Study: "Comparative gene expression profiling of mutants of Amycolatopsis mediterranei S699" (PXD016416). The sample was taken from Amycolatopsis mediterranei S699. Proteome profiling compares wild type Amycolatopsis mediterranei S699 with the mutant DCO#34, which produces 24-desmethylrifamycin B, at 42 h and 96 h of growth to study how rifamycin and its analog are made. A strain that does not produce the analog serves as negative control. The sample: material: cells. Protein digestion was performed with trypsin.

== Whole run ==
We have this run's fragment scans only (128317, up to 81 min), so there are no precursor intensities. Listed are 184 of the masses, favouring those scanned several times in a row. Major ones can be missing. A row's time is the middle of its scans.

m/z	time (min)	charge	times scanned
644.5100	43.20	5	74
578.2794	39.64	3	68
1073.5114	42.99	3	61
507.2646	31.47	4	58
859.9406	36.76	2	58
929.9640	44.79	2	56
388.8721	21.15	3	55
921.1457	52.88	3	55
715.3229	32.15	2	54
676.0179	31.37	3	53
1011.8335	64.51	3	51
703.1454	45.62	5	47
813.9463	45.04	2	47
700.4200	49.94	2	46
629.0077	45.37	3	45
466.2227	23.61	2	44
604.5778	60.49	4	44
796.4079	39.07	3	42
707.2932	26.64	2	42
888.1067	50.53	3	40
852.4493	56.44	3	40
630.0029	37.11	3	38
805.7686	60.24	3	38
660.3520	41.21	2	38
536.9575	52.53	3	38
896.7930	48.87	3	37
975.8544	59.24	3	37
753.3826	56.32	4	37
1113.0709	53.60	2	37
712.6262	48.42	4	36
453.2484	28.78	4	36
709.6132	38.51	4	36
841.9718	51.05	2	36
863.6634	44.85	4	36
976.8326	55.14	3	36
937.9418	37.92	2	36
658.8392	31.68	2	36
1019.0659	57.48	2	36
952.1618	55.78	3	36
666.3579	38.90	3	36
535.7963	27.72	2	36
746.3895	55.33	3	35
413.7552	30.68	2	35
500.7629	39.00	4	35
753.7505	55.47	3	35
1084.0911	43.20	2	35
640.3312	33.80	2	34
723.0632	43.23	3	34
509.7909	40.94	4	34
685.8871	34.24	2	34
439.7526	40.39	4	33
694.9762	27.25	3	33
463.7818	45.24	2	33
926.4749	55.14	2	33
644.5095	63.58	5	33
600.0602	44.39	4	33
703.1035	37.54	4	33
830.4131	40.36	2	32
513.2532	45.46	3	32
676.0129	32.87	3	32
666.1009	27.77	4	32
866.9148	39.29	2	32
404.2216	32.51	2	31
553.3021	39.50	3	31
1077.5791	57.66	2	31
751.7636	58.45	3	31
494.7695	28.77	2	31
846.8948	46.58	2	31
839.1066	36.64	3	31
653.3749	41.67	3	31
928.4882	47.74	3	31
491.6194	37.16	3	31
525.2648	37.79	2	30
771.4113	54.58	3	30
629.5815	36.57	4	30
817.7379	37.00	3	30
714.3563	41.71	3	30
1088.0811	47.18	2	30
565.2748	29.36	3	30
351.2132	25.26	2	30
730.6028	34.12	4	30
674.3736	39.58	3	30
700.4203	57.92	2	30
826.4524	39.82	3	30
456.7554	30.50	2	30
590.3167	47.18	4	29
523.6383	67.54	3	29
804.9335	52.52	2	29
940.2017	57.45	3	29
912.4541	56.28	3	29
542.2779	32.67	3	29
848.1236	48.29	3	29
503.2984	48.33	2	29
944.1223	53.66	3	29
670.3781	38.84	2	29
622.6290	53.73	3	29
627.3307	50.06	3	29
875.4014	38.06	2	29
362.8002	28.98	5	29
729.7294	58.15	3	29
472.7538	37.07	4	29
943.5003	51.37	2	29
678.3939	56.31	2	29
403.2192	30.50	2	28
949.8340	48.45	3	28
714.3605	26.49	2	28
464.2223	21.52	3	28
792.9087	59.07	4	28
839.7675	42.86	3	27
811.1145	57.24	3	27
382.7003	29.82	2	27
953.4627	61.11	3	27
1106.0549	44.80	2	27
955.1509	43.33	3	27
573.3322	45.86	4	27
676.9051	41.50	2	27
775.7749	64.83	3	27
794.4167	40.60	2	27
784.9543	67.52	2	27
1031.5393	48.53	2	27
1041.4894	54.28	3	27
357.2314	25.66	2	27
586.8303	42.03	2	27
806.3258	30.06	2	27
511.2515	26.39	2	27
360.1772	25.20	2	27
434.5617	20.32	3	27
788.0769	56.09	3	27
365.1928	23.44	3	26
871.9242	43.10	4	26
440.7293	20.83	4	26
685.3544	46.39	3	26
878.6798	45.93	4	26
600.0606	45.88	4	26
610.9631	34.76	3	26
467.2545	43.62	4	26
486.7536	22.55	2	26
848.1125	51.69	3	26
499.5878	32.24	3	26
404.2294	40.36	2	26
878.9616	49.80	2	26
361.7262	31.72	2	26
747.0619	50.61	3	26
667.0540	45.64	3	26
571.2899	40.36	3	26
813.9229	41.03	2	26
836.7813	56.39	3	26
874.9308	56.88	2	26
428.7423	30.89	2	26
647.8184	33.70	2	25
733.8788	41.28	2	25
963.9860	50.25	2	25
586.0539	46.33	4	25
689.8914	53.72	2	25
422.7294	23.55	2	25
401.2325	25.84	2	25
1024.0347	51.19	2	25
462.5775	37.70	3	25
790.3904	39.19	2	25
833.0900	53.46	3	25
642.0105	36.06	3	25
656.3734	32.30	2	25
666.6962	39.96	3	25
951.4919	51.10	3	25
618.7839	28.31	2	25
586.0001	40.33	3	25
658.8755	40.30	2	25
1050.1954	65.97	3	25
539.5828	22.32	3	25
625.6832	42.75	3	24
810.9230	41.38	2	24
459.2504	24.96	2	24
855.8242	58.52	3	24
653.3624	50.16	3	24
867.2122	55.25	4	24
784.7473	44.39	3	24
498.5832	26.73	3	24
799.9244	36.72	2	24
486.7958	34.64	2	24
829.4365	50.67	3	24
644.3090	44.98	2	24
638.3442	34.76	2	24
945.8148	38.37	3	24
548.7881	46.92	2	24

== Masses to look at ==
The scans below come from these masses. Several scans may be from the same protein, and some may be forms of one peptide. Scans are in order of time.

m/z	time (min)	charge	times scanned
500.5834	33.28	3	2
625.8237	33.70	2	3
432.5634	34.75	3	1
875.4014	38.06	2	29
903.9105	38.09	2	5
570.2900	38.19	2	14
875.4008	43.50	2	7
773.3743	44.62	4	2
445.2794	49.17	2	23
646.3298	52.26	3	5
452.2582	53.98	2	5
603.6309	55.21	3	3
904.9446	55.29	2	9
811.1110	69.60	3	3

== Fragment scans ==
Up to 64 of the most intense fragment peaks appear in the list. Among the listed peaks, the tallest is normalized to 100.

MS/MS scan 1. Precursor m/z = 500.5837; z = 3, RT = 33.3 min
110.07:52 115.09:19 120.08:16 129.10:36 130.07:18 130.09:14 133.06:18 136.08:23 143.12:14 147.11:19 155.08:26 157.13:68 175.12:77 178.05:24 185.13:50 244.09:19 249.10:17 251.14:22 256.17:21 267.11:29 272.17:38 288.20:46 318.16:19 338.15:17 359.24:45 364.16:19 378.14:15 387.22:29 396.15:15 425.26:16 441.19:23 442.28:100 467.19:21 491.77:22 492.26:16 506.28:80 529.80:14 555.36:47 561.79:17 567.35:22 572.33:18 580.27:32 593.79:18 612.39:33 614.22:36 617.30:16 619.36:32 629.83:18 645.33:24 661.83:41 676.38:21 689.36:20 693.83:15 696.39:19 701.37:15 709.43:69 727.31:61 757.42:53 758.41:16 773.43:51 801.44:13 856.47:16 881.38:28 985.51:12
Interpretation: LAEHEM[Oxidation]PGLM[Oxidation]ALR
Match probability: 60%
Could also be: LAEHEM[Oxidation]PGLM[Oxidation]AIR (35%)
The I/L forms fit the peaks equally well.
Protein: Adenosylhomocysteinase (ahcY, A0A9R0UD78)
Annotation for the first candidate:
ion	m/z
y4-CH4SO	442.28
y4	506.28
y1	175.12
y7-CH4SO	709.43
a2	157.13
b6	727.31
immonium H	110.07
y7	773.43
b2	185.13
y5-CH4SO	555.36
y2	288.20
y3	359.24
y12-CH4SO^2+	661.83
y6-CH4SO	612.39
b5	580.27
y5	619.36
y7^2+	387.22
b8	881.38
b8^2+	441.19
internal AEHE	467.19
y6	676.38
b6^2+	364.16
y10^2+	593.79
y10-CH4SO^2+	561.79
internal AEH	338.15
y8-CH4SO	856.47
y12^2+	693.83
internal EHE	396.15
internal EHE-H2O	378.14

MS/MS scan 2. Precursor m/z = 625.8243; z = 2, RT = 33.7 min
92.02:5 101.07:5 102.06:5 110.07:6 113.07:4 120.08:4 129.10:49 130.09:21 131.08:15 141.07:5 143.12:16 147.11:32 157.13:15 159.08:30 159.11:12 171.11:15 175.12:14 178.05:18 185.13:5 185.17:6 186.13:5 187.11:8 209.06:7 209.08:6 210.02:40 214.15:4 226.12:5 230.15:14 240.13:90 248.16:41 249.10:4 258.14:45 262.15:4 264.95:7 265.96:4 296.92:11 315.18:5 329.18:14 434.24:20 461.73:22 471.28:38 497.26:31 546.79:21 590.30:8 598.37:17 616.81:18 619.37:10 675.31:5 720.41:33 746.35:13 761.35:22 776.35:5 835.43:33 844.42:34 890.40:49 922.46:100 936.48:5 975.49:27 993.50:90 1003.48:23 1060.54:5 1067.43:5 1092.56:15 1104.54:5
Interpretation: ASVASDTGKWTK
Match probability: 99%
Protein: Adenosylhomocysteinase (ahcY, A0A9R0UD78)
Annotation:
ion	m/z
y8	922.46
y9	993.50
b3-H2O	240.13
y1-H2O	129.10
b3	258.14
y2	248.16
y7	835.43
y6	720.41
y1	147.11
y9^2+	497.26
b2	159.08
y9-H2O	975.49
b10	1003.48
y8^2+	461.73
y1-NH3	130.09
y10^2+	546.79
y3	434.24
parent-H2O^2+	616.81
internal VA-CO	143.12
y10	1092.56
internal VA	171.11
a2	131.08
a3	230.15
b4	329.18
internal SV-CO	159.11
y5	619.37
internal SV	187.11
y11^2+	590.30
b2-H2O	141.07
internal GK	186.13
b11	1104.54

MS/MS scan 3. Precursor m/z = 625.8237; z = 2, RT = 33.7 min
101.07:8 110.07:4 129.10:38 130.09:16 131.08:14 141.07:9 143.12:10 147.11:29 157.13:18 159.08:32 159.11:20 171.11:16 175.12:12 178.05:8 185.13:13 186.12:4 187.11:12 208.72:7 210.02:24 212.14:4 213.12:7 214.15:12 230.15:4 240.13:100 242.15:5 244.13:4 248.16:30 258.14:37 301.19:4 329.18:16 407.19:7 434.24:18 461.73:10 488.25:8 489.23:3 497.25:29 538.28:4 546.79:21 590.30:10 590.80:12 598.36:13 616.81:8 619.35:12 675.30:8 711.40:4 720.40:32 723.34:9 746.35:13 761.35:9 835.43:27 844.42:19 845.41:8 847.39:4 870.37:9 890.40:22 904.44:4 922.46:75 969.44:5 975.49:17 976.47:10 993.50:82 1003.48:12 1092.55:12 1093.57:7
The same precursor as scan 2 and at about the same time. Shared peaks include scan 2's y7, y8, y8^2+, y9, y9^2+, y10, y10^2+ and y11^2+.
Interpretation: ASVASDTGKWTK
Match probability: 99%
Protein: Adenosylhomocysteinase (ahcY, A0A9R0UD78)
Annotation:
ion	m/z
b3-H2O	240.13
y9	993.50
y8	922.46
y1-H2O	129.10
b3	258.14
b2	159.08
y6	720.40
y2	248.16
y9^2+	497.25
y1	147.11
y7	835.43
y10^2+	546.79
internal SV-CO	159.11
y3	434.24
y9-H2O	975.49
b4	329.18
y1-NH3	130.09
internal VA	171.11
a2	131.08
y5	619.35
y10	1092.55
y11^2+ iso1	590.80
internal SV	187.11
b10	1003.48
internal VA-CO	143.12
y11^2+	590.30
y8^2+	461.73
y9-NH3	976.47
b2-H2O	141.07
parent-H2O^2+	616.81
y9-H2O^2+	488.25
a3	230.15
y10-NH3^2+	538.28
y8-H2O	904.44
internal GK	186.12
a4	301.19

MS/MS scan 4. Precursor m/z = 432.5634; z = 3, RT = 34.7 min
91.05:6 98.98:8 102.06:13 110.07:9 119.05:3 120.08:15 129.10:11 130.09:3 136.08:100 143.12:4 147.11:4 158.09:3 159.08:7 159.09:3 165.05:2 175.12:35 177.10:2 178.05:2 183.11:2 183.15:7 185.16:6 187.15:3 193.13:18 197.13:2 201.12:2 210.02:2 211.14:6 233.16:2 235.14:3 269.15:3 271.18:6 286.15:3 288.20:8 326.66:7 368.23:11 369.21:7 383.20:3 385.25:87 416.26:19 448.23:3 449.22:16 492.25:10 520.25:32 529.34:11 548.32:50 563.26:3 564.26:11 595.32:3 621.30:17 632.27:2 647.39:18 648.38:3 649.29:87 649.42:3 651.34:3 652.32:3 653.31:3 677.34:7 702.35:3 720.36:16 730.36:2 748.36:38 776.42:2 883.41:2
Interpretation: REYAEVYPLR
Match probability: 99%
Protein: Adenosylhomocysteinase (ahcY, A0A9R0UD78)
Annotation:
ion	m/z
immonium Y	136.08
y3	385.25
b5	649.29
y4	548.32
b6	748.36
y1	175.12
b4	520.25
y3^2+	193.13
y5	647.39
a5	621.30
a6	720.36
b3	449.22
immonium E	102.06
y3-NH3	368.23
a4	492.25
y2	288.20
internal PL-CO	183.15
internal PL	211.14
y2-NH3	271.18
y1-NH3	158.09
b2	286.15
b5-NH3	632.27
b6-H2O	730.36
y6	776.42

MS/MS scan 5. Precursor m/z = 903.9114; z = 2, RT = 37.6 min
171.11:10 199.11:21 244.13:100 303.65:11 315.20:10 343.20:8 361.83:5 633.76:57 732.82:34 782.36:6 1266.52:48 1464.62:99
Interpretation: SGVVPTPD[Carbamidomethyl]ENTSDEFR
Match probability: 10%
Could also be: SGVVPTPDENTSD[Carbamidomethyl]EFR (10%); SGVVPTPDENTSDE[Carbamidomethyl]FR (10%); SGVVPTPDE[Carbamidomethyl]NTSDEFR (10%)
The fragments leave the site open.
Protein: Adenosylhomocysteinase (ahcY, A0A9R0UD78), if the peptide is right
Annotation for the first candidate:
ion	m/z
b3	244.13
y12	1464.62
y10^2+	633.76
y10	1266.52
y12^2+	732.82
internal PT	199.11
a4	315.20
internal PT-CO	171.11
b4	343.20

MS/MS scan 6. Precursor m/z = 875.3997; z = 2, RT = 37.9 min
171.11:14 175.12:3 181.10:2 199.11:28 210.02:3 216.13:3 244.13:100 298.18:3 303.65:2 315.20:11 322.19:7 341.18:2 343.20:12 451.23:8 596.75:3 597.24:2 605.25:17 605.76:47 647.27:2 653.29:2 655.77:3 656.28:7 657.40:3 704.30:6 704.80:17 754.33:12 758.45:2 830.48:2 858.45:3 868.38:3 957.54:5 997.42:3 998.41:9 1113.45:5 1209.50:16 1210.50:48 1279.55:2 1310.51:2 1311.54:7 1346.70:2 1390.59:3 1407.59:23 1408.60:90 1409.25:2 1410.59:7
Interpretation: SGVVPTPDENTSDEFR
Match probability: 99%
Protein: Adenosylhomocysteinase (ahcY, A0A9R0UD78)
Annotation:
ion	m/z
b3	244.13
internal PT	199.11
y12	1407.59
y10^2+	605.25
y10	1209.50
internal PT-CO	171.11
y6	754.33
b4	343.20
a4	315.20
y3	451.23
b14-H2O	1410.59
y2	322.19
y12^2+	704.30
y8	997.42
internal VPT	298.18
y1	175.12
a3	216.13
y11^2+	655.77
y7	868.38
internal PT-H2O	181.10
y5	653.29
y11-NH3^2+	647.27

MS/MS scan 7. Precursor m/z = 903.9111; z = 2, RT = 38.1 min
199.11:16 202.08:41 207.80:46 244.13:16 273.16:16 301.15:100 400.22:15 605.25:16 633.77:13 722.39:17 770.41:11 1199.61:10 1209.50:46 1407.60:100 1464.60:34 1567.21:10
Interpretation: [Carbamidomethyl]-SGVVPTPDENTSDEFR
Match probability: 35%
Protein: Adenosylhomocysteinase (ahcY, A0A9R0UD78), if the peptide is right
Annotation:
ion	m/z
b3	301.15
y12	1407.60
y10	1209.50
b2	202.08
internal PT	199.11
y10^2+	605.25
a3	273.16
b4	400.22

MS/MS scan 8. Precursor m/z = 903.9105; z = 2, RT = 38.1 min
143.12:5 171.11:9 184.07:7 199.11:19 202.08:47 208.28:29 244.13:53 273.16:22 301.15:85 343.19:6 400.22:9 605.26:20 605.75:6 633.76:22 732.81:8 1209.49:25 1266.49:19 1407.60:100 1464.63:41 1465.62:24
Interpretation: [Carbamidomethyl]-SGVVPTPDENTSDEFR
Match probability: 40%
Protein: Adenosylhomocysteinase (ahcY, A0A9R0UD78), if the peptide is right
Annotation:
ion	m/z
y12	1407.60
b3	301.15
b2	202.08
y10	1209.49
a3	273.16
y10^2+	605.26
internal PT	199.11
b4	400.22
internal PT-CO	171.11
b2-H2O	184.07

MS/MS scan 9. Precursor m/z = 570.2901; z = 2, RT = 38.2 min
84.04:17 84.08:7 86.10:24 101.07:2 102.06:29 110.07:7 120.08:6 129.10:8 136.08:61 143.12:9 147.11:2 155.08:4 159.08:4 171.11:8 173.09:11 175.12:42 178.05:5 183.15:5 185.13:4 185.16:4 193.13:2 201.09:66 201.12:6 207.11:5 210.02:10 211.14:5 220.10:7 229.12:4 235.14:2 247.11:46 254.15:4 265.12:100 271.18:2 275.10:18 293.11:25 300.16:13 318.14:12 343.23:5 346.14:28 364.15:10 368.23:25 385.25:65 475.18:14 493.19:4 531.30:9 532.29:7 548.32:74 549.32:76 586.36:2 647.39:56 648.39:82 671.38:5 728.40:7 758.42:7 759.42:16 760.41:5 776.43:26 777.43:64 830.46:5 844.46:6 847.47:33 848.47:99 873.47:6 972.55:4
Against scan 4, this peptide measures about 156.10 Da lighter. Shared peaks include that scan's y1, y3, y4, y5 and y6. Shifted by that mass: scan 4's b3 to 293.11 (b2 here), b4 to 364.15 (b3 here), b5 to 493.19 (b4 here).
Interpretation: EYAEVYPLR
Match probability: 99%
Protein: Adenosylhomocysteinase (ahcY, A0A9R0UD78)
Annotation:
ion	m/z
a2	265.12
y4	548.32
internal AE	201.09
y3	385.25
immonium Y	136.08
y5	647.39
y1	175.12
y7	847.47
a1	102.06
b3-H2O	346.14
y6	776.43
y3-NH3	368.23
b2	293.11
immonium L/I	86.10
b2-H2O	275.10
immonium E-H2O	84.04
b4-H2O	475.18
internal AEV	300.16
internal AE-CO	173.09
b3	364.15
y4-NH3	531.30
y6-H2O	758.42
internal EV-CO	201.12
internal PL	211.14
internal PL-CO	183.15
b4	493.19
internal EV	229.12
y2-NH3	271.18

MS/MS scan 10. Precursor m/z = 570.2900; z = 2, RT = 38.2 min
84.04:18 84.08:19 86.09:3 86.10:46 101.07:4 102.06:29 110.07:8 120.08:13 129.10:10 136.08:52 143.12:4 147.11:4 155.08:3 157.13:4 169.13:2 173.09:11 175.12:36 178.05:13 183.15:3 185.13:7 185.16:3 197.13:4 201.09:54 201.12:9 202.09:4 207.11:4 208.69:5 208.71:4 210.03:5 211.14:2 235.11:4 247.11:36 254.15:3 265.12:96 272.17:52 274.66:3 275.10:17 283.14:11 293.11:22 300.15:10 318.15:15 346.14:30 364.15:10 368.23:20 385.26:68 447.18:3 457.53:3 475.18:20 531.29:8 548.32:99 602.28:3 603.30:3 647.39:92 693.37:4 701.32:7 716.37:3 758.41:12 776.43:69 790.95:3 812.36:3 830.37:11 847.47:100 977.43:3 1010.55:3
The same precursor as scan 9 and at about the same time. Shared peaks include scan 9's b2, b3, y1, y3, y4, y5, y6 and y7.
Interpretation: EYAEVYPLR
Match probability: 99%
Protein: Adenosylhomocysteinase (ahcY, A0A9R0UD78)
Annotation:
ion	m/z
y7	847.47
y4	548.32
a2	265.12
y5	647.39
y6	776.43
y3	385.26
internal AE	201.09
immonium Y	136.08
immonium L/I	86.10
y1	175.12
b3-H2O	346.14
a1	102.06
b2	293.11
b4-H2O	475.18
y3-NH3	368.23
immonium E-H2O	84.04
b2-H2O	275.10
y6-H2O	758.41
internal AE-CO	173.09
internal AEV	300.15
b3	364.15
y4-NH3	531.29
internal YA-CO	207.11
internal YA	235.11
y4^2+	274.66
internal PL-CO	183.15
internal PL	211.14

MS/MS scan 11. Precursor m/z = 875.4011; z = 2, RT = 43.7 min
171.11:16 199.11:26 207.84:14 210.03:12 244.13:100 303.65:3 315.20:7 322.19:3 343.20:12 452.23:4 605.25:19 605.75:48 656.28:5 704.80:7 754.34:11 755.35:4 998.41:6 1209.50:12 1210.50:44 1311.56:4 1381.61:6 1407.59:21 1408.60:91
The same precursor as scan 6, but 6 min later. Shared peaks include that scan's b3, b4, y2, y6, y10, y10^2+ and y12.
Interpretation: SGVVPTPDENTSDEFR
Match probability: 90%
Protein: Adenosylhomocysteinase (ahcY, A0A9R0UD78)
Annotation:
ion	m/z
b3	244.13
y12	1407.59
y10^2+	605.25
y10	1209.50
b4	343.20
y6	754.34
a4	315.20
y2	322.19

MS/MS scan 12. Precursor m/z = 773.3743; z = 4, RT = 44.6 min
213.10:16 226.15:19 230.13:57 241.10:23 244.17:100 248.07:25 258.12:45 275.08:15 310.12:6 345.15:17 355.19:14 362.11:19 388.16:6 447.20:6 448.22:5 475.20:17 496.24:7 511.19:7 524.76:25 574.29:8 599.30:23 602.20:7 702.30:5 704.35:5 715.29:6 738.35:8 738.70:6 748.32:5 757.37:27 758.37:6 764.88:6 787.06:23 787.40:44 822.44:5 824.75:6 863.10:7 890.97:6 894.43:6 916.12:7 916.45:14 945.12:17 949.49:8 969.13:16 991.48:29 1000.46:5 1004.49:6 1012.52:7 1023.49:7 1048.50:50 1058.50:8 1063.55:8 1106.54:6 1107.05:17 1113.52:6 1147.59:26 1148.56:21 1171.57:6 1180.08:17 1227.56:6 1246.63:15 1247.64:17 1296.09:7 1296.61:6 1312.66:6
Interpretation: WASC[Carbamidomethyl]NIFSTQDHAAAAIVVGPHGTPEEPK
Match probability: 99%
Protein: Adenosylhomocysteinase (ahcY, A0A9R0UD78)
Annotation:
ion	m/z
y2	244.17
a2	230.13
y10	1048.50
b2	258.12
y9	991.48
y7	757.37
y11	1147.59
internal SC[Carbamidomethyl]	248.07
y10^2+	524.76
y5	599.30
y23^3+	787.06
internal SC[Carbamidomethyl]N	362.11
y2-H2O	226.15
y23^2+	1180.08
b3	345.15
y12 iso1	1247.64
y27^3+	945.12
internal SC[Carbamidomethyl]NI	475.20
internal C[Carbamidomethyl]N	275.08
y12	1246.63
y26^3+ iso1	916.45
y3-H2O	355.19
y11^2+	574.29
y20^2+	1012.52
b5-NH3	602.20
y26^3+	916.12
y9^2+	496.24
y24^3+	824.75
y8	894.43
y23-NH3^2+	1171.57
internal C[Carbamidomethyl]NI	388.16
b6-NH3	715.29
y22^2+	1106.54
y18^2+	890.97
y17^2+	822.44

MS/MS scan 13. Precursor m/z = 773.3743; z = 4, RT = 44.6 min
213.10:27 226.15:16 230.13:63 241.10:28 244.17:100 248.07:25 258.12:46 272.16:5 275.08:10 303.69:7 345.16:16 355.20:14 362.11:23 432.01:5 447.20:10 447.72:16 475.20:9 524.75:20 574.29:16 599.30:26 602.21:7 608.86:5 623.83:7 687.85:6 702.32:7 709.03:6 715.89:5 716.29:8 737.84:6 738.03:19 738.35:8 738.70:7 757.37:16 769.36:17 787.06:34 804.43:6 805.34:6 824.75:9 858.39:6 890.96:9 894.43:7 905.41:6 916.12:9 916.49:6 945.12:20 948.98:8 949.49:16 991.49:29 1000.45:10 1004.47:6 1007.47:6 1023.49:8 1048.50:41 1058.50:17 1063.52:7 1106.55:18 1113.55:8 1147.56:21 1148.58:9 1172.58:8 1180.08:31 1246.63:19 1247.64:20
The same precursor as scan 12 and at about the same time. The peaks in common include scan 12's y12, y18^2+, y22^2+, y23^2+, y23^3+, y24^3+, y26^3+ and y27^3+.
Interpretation: WASC[Carbamidomethyl]NIFSTQDHAAAAIVVGPHGTPEEPK
Match probability: 99%
Protein: Adenosylhomocysteinase (ahcY, A0A9R0UD78)
Annotation:
ion	m/z
y2	244.17
a2	230.13
b2	258.12
y10	1048.50
y23^3+	787.06
y23^2+	1180.08
y9	991.49
y5	599.30
internal SC[Carbamidomethyl]	248.07
internal SC[Carbamidomethyl]N	362.11
y11	1147.56
y10^2+	524.75
y27^3+	945.12
y12 iso1	1247.64
y22^3+	738.03
y12	1246.63
y22^2+	1106.55
y11^2+	574.29
y2-H2O	226.15
y7	757.37
b3	345.16
y8^2+	447.72
y3-H2O	355.20
internal C[Carbamidomethyl]N	275.08
y18^2+	890.96
internal SC[Carbamidomethyl]NI	475.20
y26^3+	916.12
y24^3+	824.75
b5-NH3	602.21
y8	894.43
y12^2+	623.83
y21^3+	709.03
y14^2+	715.89

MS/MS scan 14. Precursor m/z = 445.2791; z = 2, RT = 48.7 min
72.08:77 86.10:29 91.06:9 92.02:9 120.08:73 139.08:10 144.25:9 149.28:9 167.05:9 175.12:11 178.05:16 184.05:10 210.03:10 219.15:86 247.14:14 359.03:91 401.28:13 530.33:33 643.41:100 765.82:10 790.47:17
Interpretation: VFLELLR
Match probability: 99%
Protein: Adenosylhomocysteinase (ahcY, A0A9R0UD78)
Annotation:
ion	m/z
y5	643.41
a2	219.15
immonium V	72.08
immonium F	120.08
y4	530.33
immonium L/I	86.10
y6	790.47
b2	247.14
y3	401.28
y1	175.12

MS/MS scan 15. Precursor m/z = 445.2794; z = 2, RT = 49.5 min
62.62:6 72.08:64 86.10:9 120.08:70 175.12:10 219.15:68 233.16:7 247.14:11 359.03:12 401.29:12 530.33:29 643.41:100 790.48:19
The same precursor as scan 14. The peaks in common include that scan's b2, y1, y3, y4, y5 and y6.
Interpretation: VFLELLR
Match probability: 99%
Protein: Adenosylhomocysteinase (ahcY, A0A9R0UD78)
Annotation:
ion	m/z
y5	643.41
immonium F	120.08
a2	219.15
immonium V	72.08
y4	530.33
y6	790.48
y3	401.29
b2	247.14
y1	175.12
immonium L/I	86.10

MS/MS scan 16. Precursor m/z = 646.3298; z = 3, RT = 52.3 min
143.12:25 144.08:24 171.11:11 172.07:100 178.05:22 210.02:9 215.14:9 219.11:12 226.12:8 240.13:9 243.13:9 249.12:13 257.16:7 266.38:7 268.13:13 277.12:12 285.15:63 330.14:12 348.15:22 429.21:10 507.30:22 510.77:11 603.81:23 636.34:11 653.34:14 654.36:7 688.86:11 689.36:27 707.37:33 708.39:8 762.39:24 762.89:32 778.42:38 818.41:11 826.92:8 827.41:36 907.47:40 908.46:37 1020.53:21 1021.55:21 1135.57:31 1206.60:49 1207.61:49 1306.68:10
Interpretation: NGIEFAVADLEAAEFGRK
Match probability: 99%
Protein: Adenosylhomocysteinase (ahcY, A0A9R0UD78)
Annotation:
ion	m/z
b2	172.07
b3	285.15
y11 iso1	1207.61
y11	1206.60
y8	907.47
y7	778.42
y6	707.37
y14^2+ iso1	762.89
y10	1135.57
internal GI-CO	143.12
y14^2+	762.39
a2	144.08
y11^2+	603.81
internal EFA	348.15
y4	507.30
y12^2+	653.34
b3-NH3	268.13
internal EF-CO	249.12
internal EF	277.12
internal EFA-H2O	330.14
internal FA	219.11
internal GI	171.11
y15-NH3^2+	818.41
y13^2+	688.86
y5	636.34
y9^2+	510.77
internal IE	243.13
internal IE-CO	215.14
y15^2+	826.92
a3	257.16

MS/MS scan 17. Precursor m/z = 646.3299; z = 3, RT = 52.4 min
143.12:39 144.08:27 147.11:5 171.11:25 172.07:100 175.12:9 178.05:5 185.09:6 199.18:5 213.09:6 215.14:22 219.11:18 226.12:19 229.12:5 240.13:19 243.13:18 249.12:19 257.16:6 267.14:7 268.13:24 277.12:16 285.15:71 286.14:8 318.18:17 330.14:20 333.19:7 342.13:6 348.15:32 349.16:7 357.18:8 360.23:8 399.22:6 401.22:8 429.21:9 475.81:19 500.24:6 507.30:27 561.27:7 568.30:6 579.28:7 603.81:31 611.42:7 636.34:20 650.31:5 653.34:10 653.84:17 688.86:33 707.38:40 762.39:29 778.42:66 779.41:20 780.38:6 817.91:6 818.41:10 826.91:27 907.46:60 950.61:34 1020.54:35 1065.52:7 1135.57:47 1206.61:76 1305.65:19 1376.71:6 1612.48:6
The same precursor as scan 16 and at about the same time. Recurring here: that scan's y8, y10, y11, y11^2+, y12^2+, y13^2+, y14^2+ and y15^2+.
Interpretation: NGIEFAVADLEAAEFGRK
Match probability: 99%
Protein: Adenosylhomocysteinase (ahcY, A0A9R0UD78)
Annotation:
ion	m/z
b2	172.07
y11	1206.61
b3	285.15
y7	778.42
y8	907.46
y10	1135.57
y6	707.38
internal GI-CO	143.12
y9	1020.54
y13^2+	688.86
internal EFA	348.15
y11^2+	603.81
y14^2+	762.39
a2	144.08
y15^2+	826.91
y4	507.30
internal GI	171.11
b3-NH3	268.13
internal IE-CO	215.14
internal EFA-H2O	330.14
y5	636.34
internal EF-CO	249.12
internal FA	219.11
internal IE	243.13
internal FAV	318.18
internal EF	277.12
y12^2+	653.34
y15-NH3^2+	818.41
y3	360.23
internal VAD	286.14
internal AVAD	357.18
b3-H2O	267.14
b5	561.27
internal VADL	399.22
y10^2+	568.30
y13	1376.71
y15-H2O^2+	817.91
a3	257.16
internal DL	229.12
y1	147.11

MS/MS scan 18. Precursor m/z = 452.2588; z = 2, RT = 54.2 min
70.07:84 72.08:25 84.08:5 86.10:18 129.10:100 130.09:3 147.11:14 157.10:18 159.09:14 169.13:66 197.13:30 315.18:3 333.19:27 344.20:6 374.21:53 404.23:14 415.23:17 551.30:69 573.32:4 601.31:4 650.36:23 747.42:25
Interpretation: GVPVFAWK
Match probability: 99%
Protein: Adenosylhomocysteinase (ahcY, A0A9R0UD78)
Annotation:
ion	m/z
a2	129.10
immonium P	70.07
y4	551.30
internal VP-CO	169.13
y6^2+	374.21
internal VP	197.13
y2	333.19
y6	747.42
immonium V	72.08
y5	650.36
b2	157.10
y7-NH3^2+	415.23
y1	147.11
immonium W	159.09
y3	404.23
internal PVF	344.20
immonium K-NH3	84.08
internal PVFAW	601.31
y1-NH3	130.09
y2-H2O	315.18

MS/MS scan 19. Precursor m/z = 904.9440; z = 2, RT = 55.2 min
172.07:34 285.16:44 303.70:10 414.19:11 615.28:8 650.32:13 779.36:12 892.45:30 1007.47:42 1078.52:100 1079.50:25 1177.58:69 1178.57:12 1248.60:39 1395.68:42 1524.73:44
Against scan 16, this peptide measures about 128.09 Da lighter. Recurring here: scan 16's b2 and b3. Shifted by that mass: scan 16's y7 to 650.32 (y6 here), y8 to 779.36 (y7 here), y10 to 1007.47 (y9 here), y11 to 1078.52 (y10 here).
Interpretation: NGIEFAVADLEAAEFGR
Match probability: 99%
Protein: Adenosylhomocysteinase (ahcY, A0A9R0UD78)
Annotation:
ion	m/z
y10	1078.52
y11	1177.58
b3	285.16
y14	1524.73
y9	1007.47
y13	1395.68
y12	1248.60
b2	172.07
y8	892.45
y6	650.32
y7	779.36
b4	414.19
b6-NH3	615.28

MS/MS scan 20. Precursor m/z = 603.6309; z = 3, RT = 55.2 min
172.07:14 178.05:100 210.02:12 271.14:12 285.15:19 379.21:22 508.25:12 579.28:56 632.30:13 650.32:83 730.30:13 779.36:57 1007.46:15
Same neutral mass as scan 19, at another charge and at about the same time. The peaks in common include that scan's b2, b3, y6 and y7.
Interpretation: NGIEFAVADLEAAEFGR
Match probability: 99%
Protein: Adenosylhomocysteinase (ahcY, A0A9R0UD78)
Annotation:
ion	m/z
y6	650.32
y7	779.36
y5	579.28
y3	379.21
b3	285.15
b2	172.07
b6	632.30
y4	508.25

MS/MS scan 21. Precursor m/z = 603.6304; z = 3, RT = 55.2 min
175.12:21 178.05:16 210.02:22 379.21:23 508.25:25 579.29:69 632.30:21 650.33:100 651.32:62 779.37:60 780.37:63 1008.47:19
The same precursor as scan 20 and at about the same time. Shared peaks include scan 20's b6, y3, y4, y5, y6 and y7.
Interpretation: NGIEFAVADLEAAEFGR
Match probability: 90%
Protein: Adenosylhomocysteinase (ahcY, A0A9R0UD78)
Annotation:
ion	m/z
y6	650.33
y5	579.29
y7	779.37
y4	508.25
y3	379.21
y1	175.12
b6	632.30

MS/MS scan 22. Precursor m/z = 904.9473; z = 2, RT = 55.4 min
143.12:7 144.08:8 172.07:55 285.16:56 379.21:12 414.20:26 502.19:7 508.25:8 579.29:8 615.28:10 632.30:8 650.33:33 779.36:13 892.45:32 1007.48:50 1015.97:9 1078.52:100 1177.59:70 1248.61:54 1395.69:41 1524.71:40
The same precursor as scan 19 and at about the same time. The peaks in common include that scan's y7, y8, y9, y10, y11, y12, y13 and y14.
Interpretation: NGIEFAVADLEAAEFGR
Match probability: 99%
Protein: Adenosylhomocysteinase (ahcY, A0A9R0UD78)
Annotation:
ion	m/z
y10	1078.52
y11	1177.59
b3	285.16
b2	172.07
y12	1248.61
y9	1007.48
y13	1395.69
y14	1524.71
y6	650.33
y8	892.45
b4	414.20
y7	779.36
y3	379.21
b6-NH3	615.28
y4	508.25
b6	632.30
y5	579.29
a2	144.08

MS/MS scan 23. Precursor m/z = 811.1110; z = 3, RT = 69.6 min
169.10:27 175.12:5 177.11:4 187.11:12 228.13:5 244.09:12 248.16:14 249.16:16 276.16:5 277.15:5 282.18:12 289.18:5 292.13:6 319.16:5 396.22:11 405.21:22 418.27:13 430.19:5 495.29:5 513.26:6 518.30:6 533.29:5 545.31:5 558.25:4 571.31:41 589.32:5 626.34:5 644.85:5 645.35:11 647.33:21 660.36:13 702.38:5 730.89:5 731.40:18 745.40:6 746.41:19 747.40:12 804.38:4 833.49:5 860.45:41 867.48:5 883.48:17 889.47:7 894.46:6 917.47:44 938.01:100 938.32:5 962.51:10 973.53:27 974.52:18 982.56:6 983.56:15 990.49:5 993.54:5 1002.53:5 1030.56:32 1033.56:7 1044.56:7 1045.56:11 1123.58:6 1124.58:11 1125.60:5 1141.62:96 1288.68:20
Interpretation: LYQLAAAGELLFPAINVNDAVTK
Match probability: 99%
Protein: Adenosylhomocysteinase (ahcY, A0A9R0UD78)
Annotation:
ion	m/z
y11	1141.62
b9	917.47
y11^2+	571.31
y8	860.45
b10	1030.56
internal PA	169.10
y9	973.53
b3	405.21
y6	647.33
y12	1288.68
y7	746.41
b7	731.40
a2	249.16
y2	248.16
b6	660.36
y4	418.27
internal PAI	282.18
internal PAIN	396.22
y11-NH3	1124.58
y10	1044.56
a9	889.47
internal YQ	292.13
b4	518.30
b2	277.15
y5	533.29
internal IN	228.13
y12^2+	644.85
internal PAINV	495.29

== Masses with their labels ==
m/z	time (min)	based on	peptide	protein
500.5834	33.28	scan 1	LAEHEM[Oxidation]PGLM[Oxidation]ALR (I or L uncertain)	ahcY
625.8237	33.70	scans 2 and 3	ASVASDTGKWTK	ahcY
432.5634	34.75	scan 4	REYAEVYPLR	ahcY
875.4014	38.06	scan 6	SGVVPTPDENTSDEFR	ahcY
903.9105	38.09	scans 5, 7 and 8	[Carbamidomethyl]-SGVVPTPDENTSDEFR (only a guess)	ahcY, if the peptide is right
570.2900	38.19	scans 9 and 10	EYAEVYPLR	ahcY
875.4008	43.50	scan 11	SGVVPTPDENTSDEFR	ahcY
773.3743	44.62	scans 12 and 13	WASC[Carbamidomethyl]NIFSTQDHAAAAIVVGPHGTPEEPK	ahcY
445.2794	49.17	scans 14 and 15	VFLELLR	ahcY
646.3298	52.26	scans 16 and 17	NGIEFAVADLEAAEFGRK	ahcY
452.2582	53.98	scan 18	GVPVFAWK	ahcY
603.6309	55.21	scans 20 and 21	NGIEFAVADLEAAEFGR	ahcY
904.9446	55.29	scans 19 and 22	NGIEFAVADLEAAEFGR	ahcY
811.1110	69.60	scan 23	LYQLAAAGELLFPAINVNDAVTK	ahcY

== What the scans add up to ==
- Scans 1, 2, 3, 4, 6, 9, 10, 11, 12, 13, 14, 15, 16, 17, 18, 19, 20, 21, 22 and 23: 11 peptides of Adenosylhomocysteinase (ahcY, A0A9R0UD78). These scans cover residues 14-31, 35-57, 87-123, 168-202 and 221-243 of its 490 residues. Scans 5, 7 and 8 may belong here too.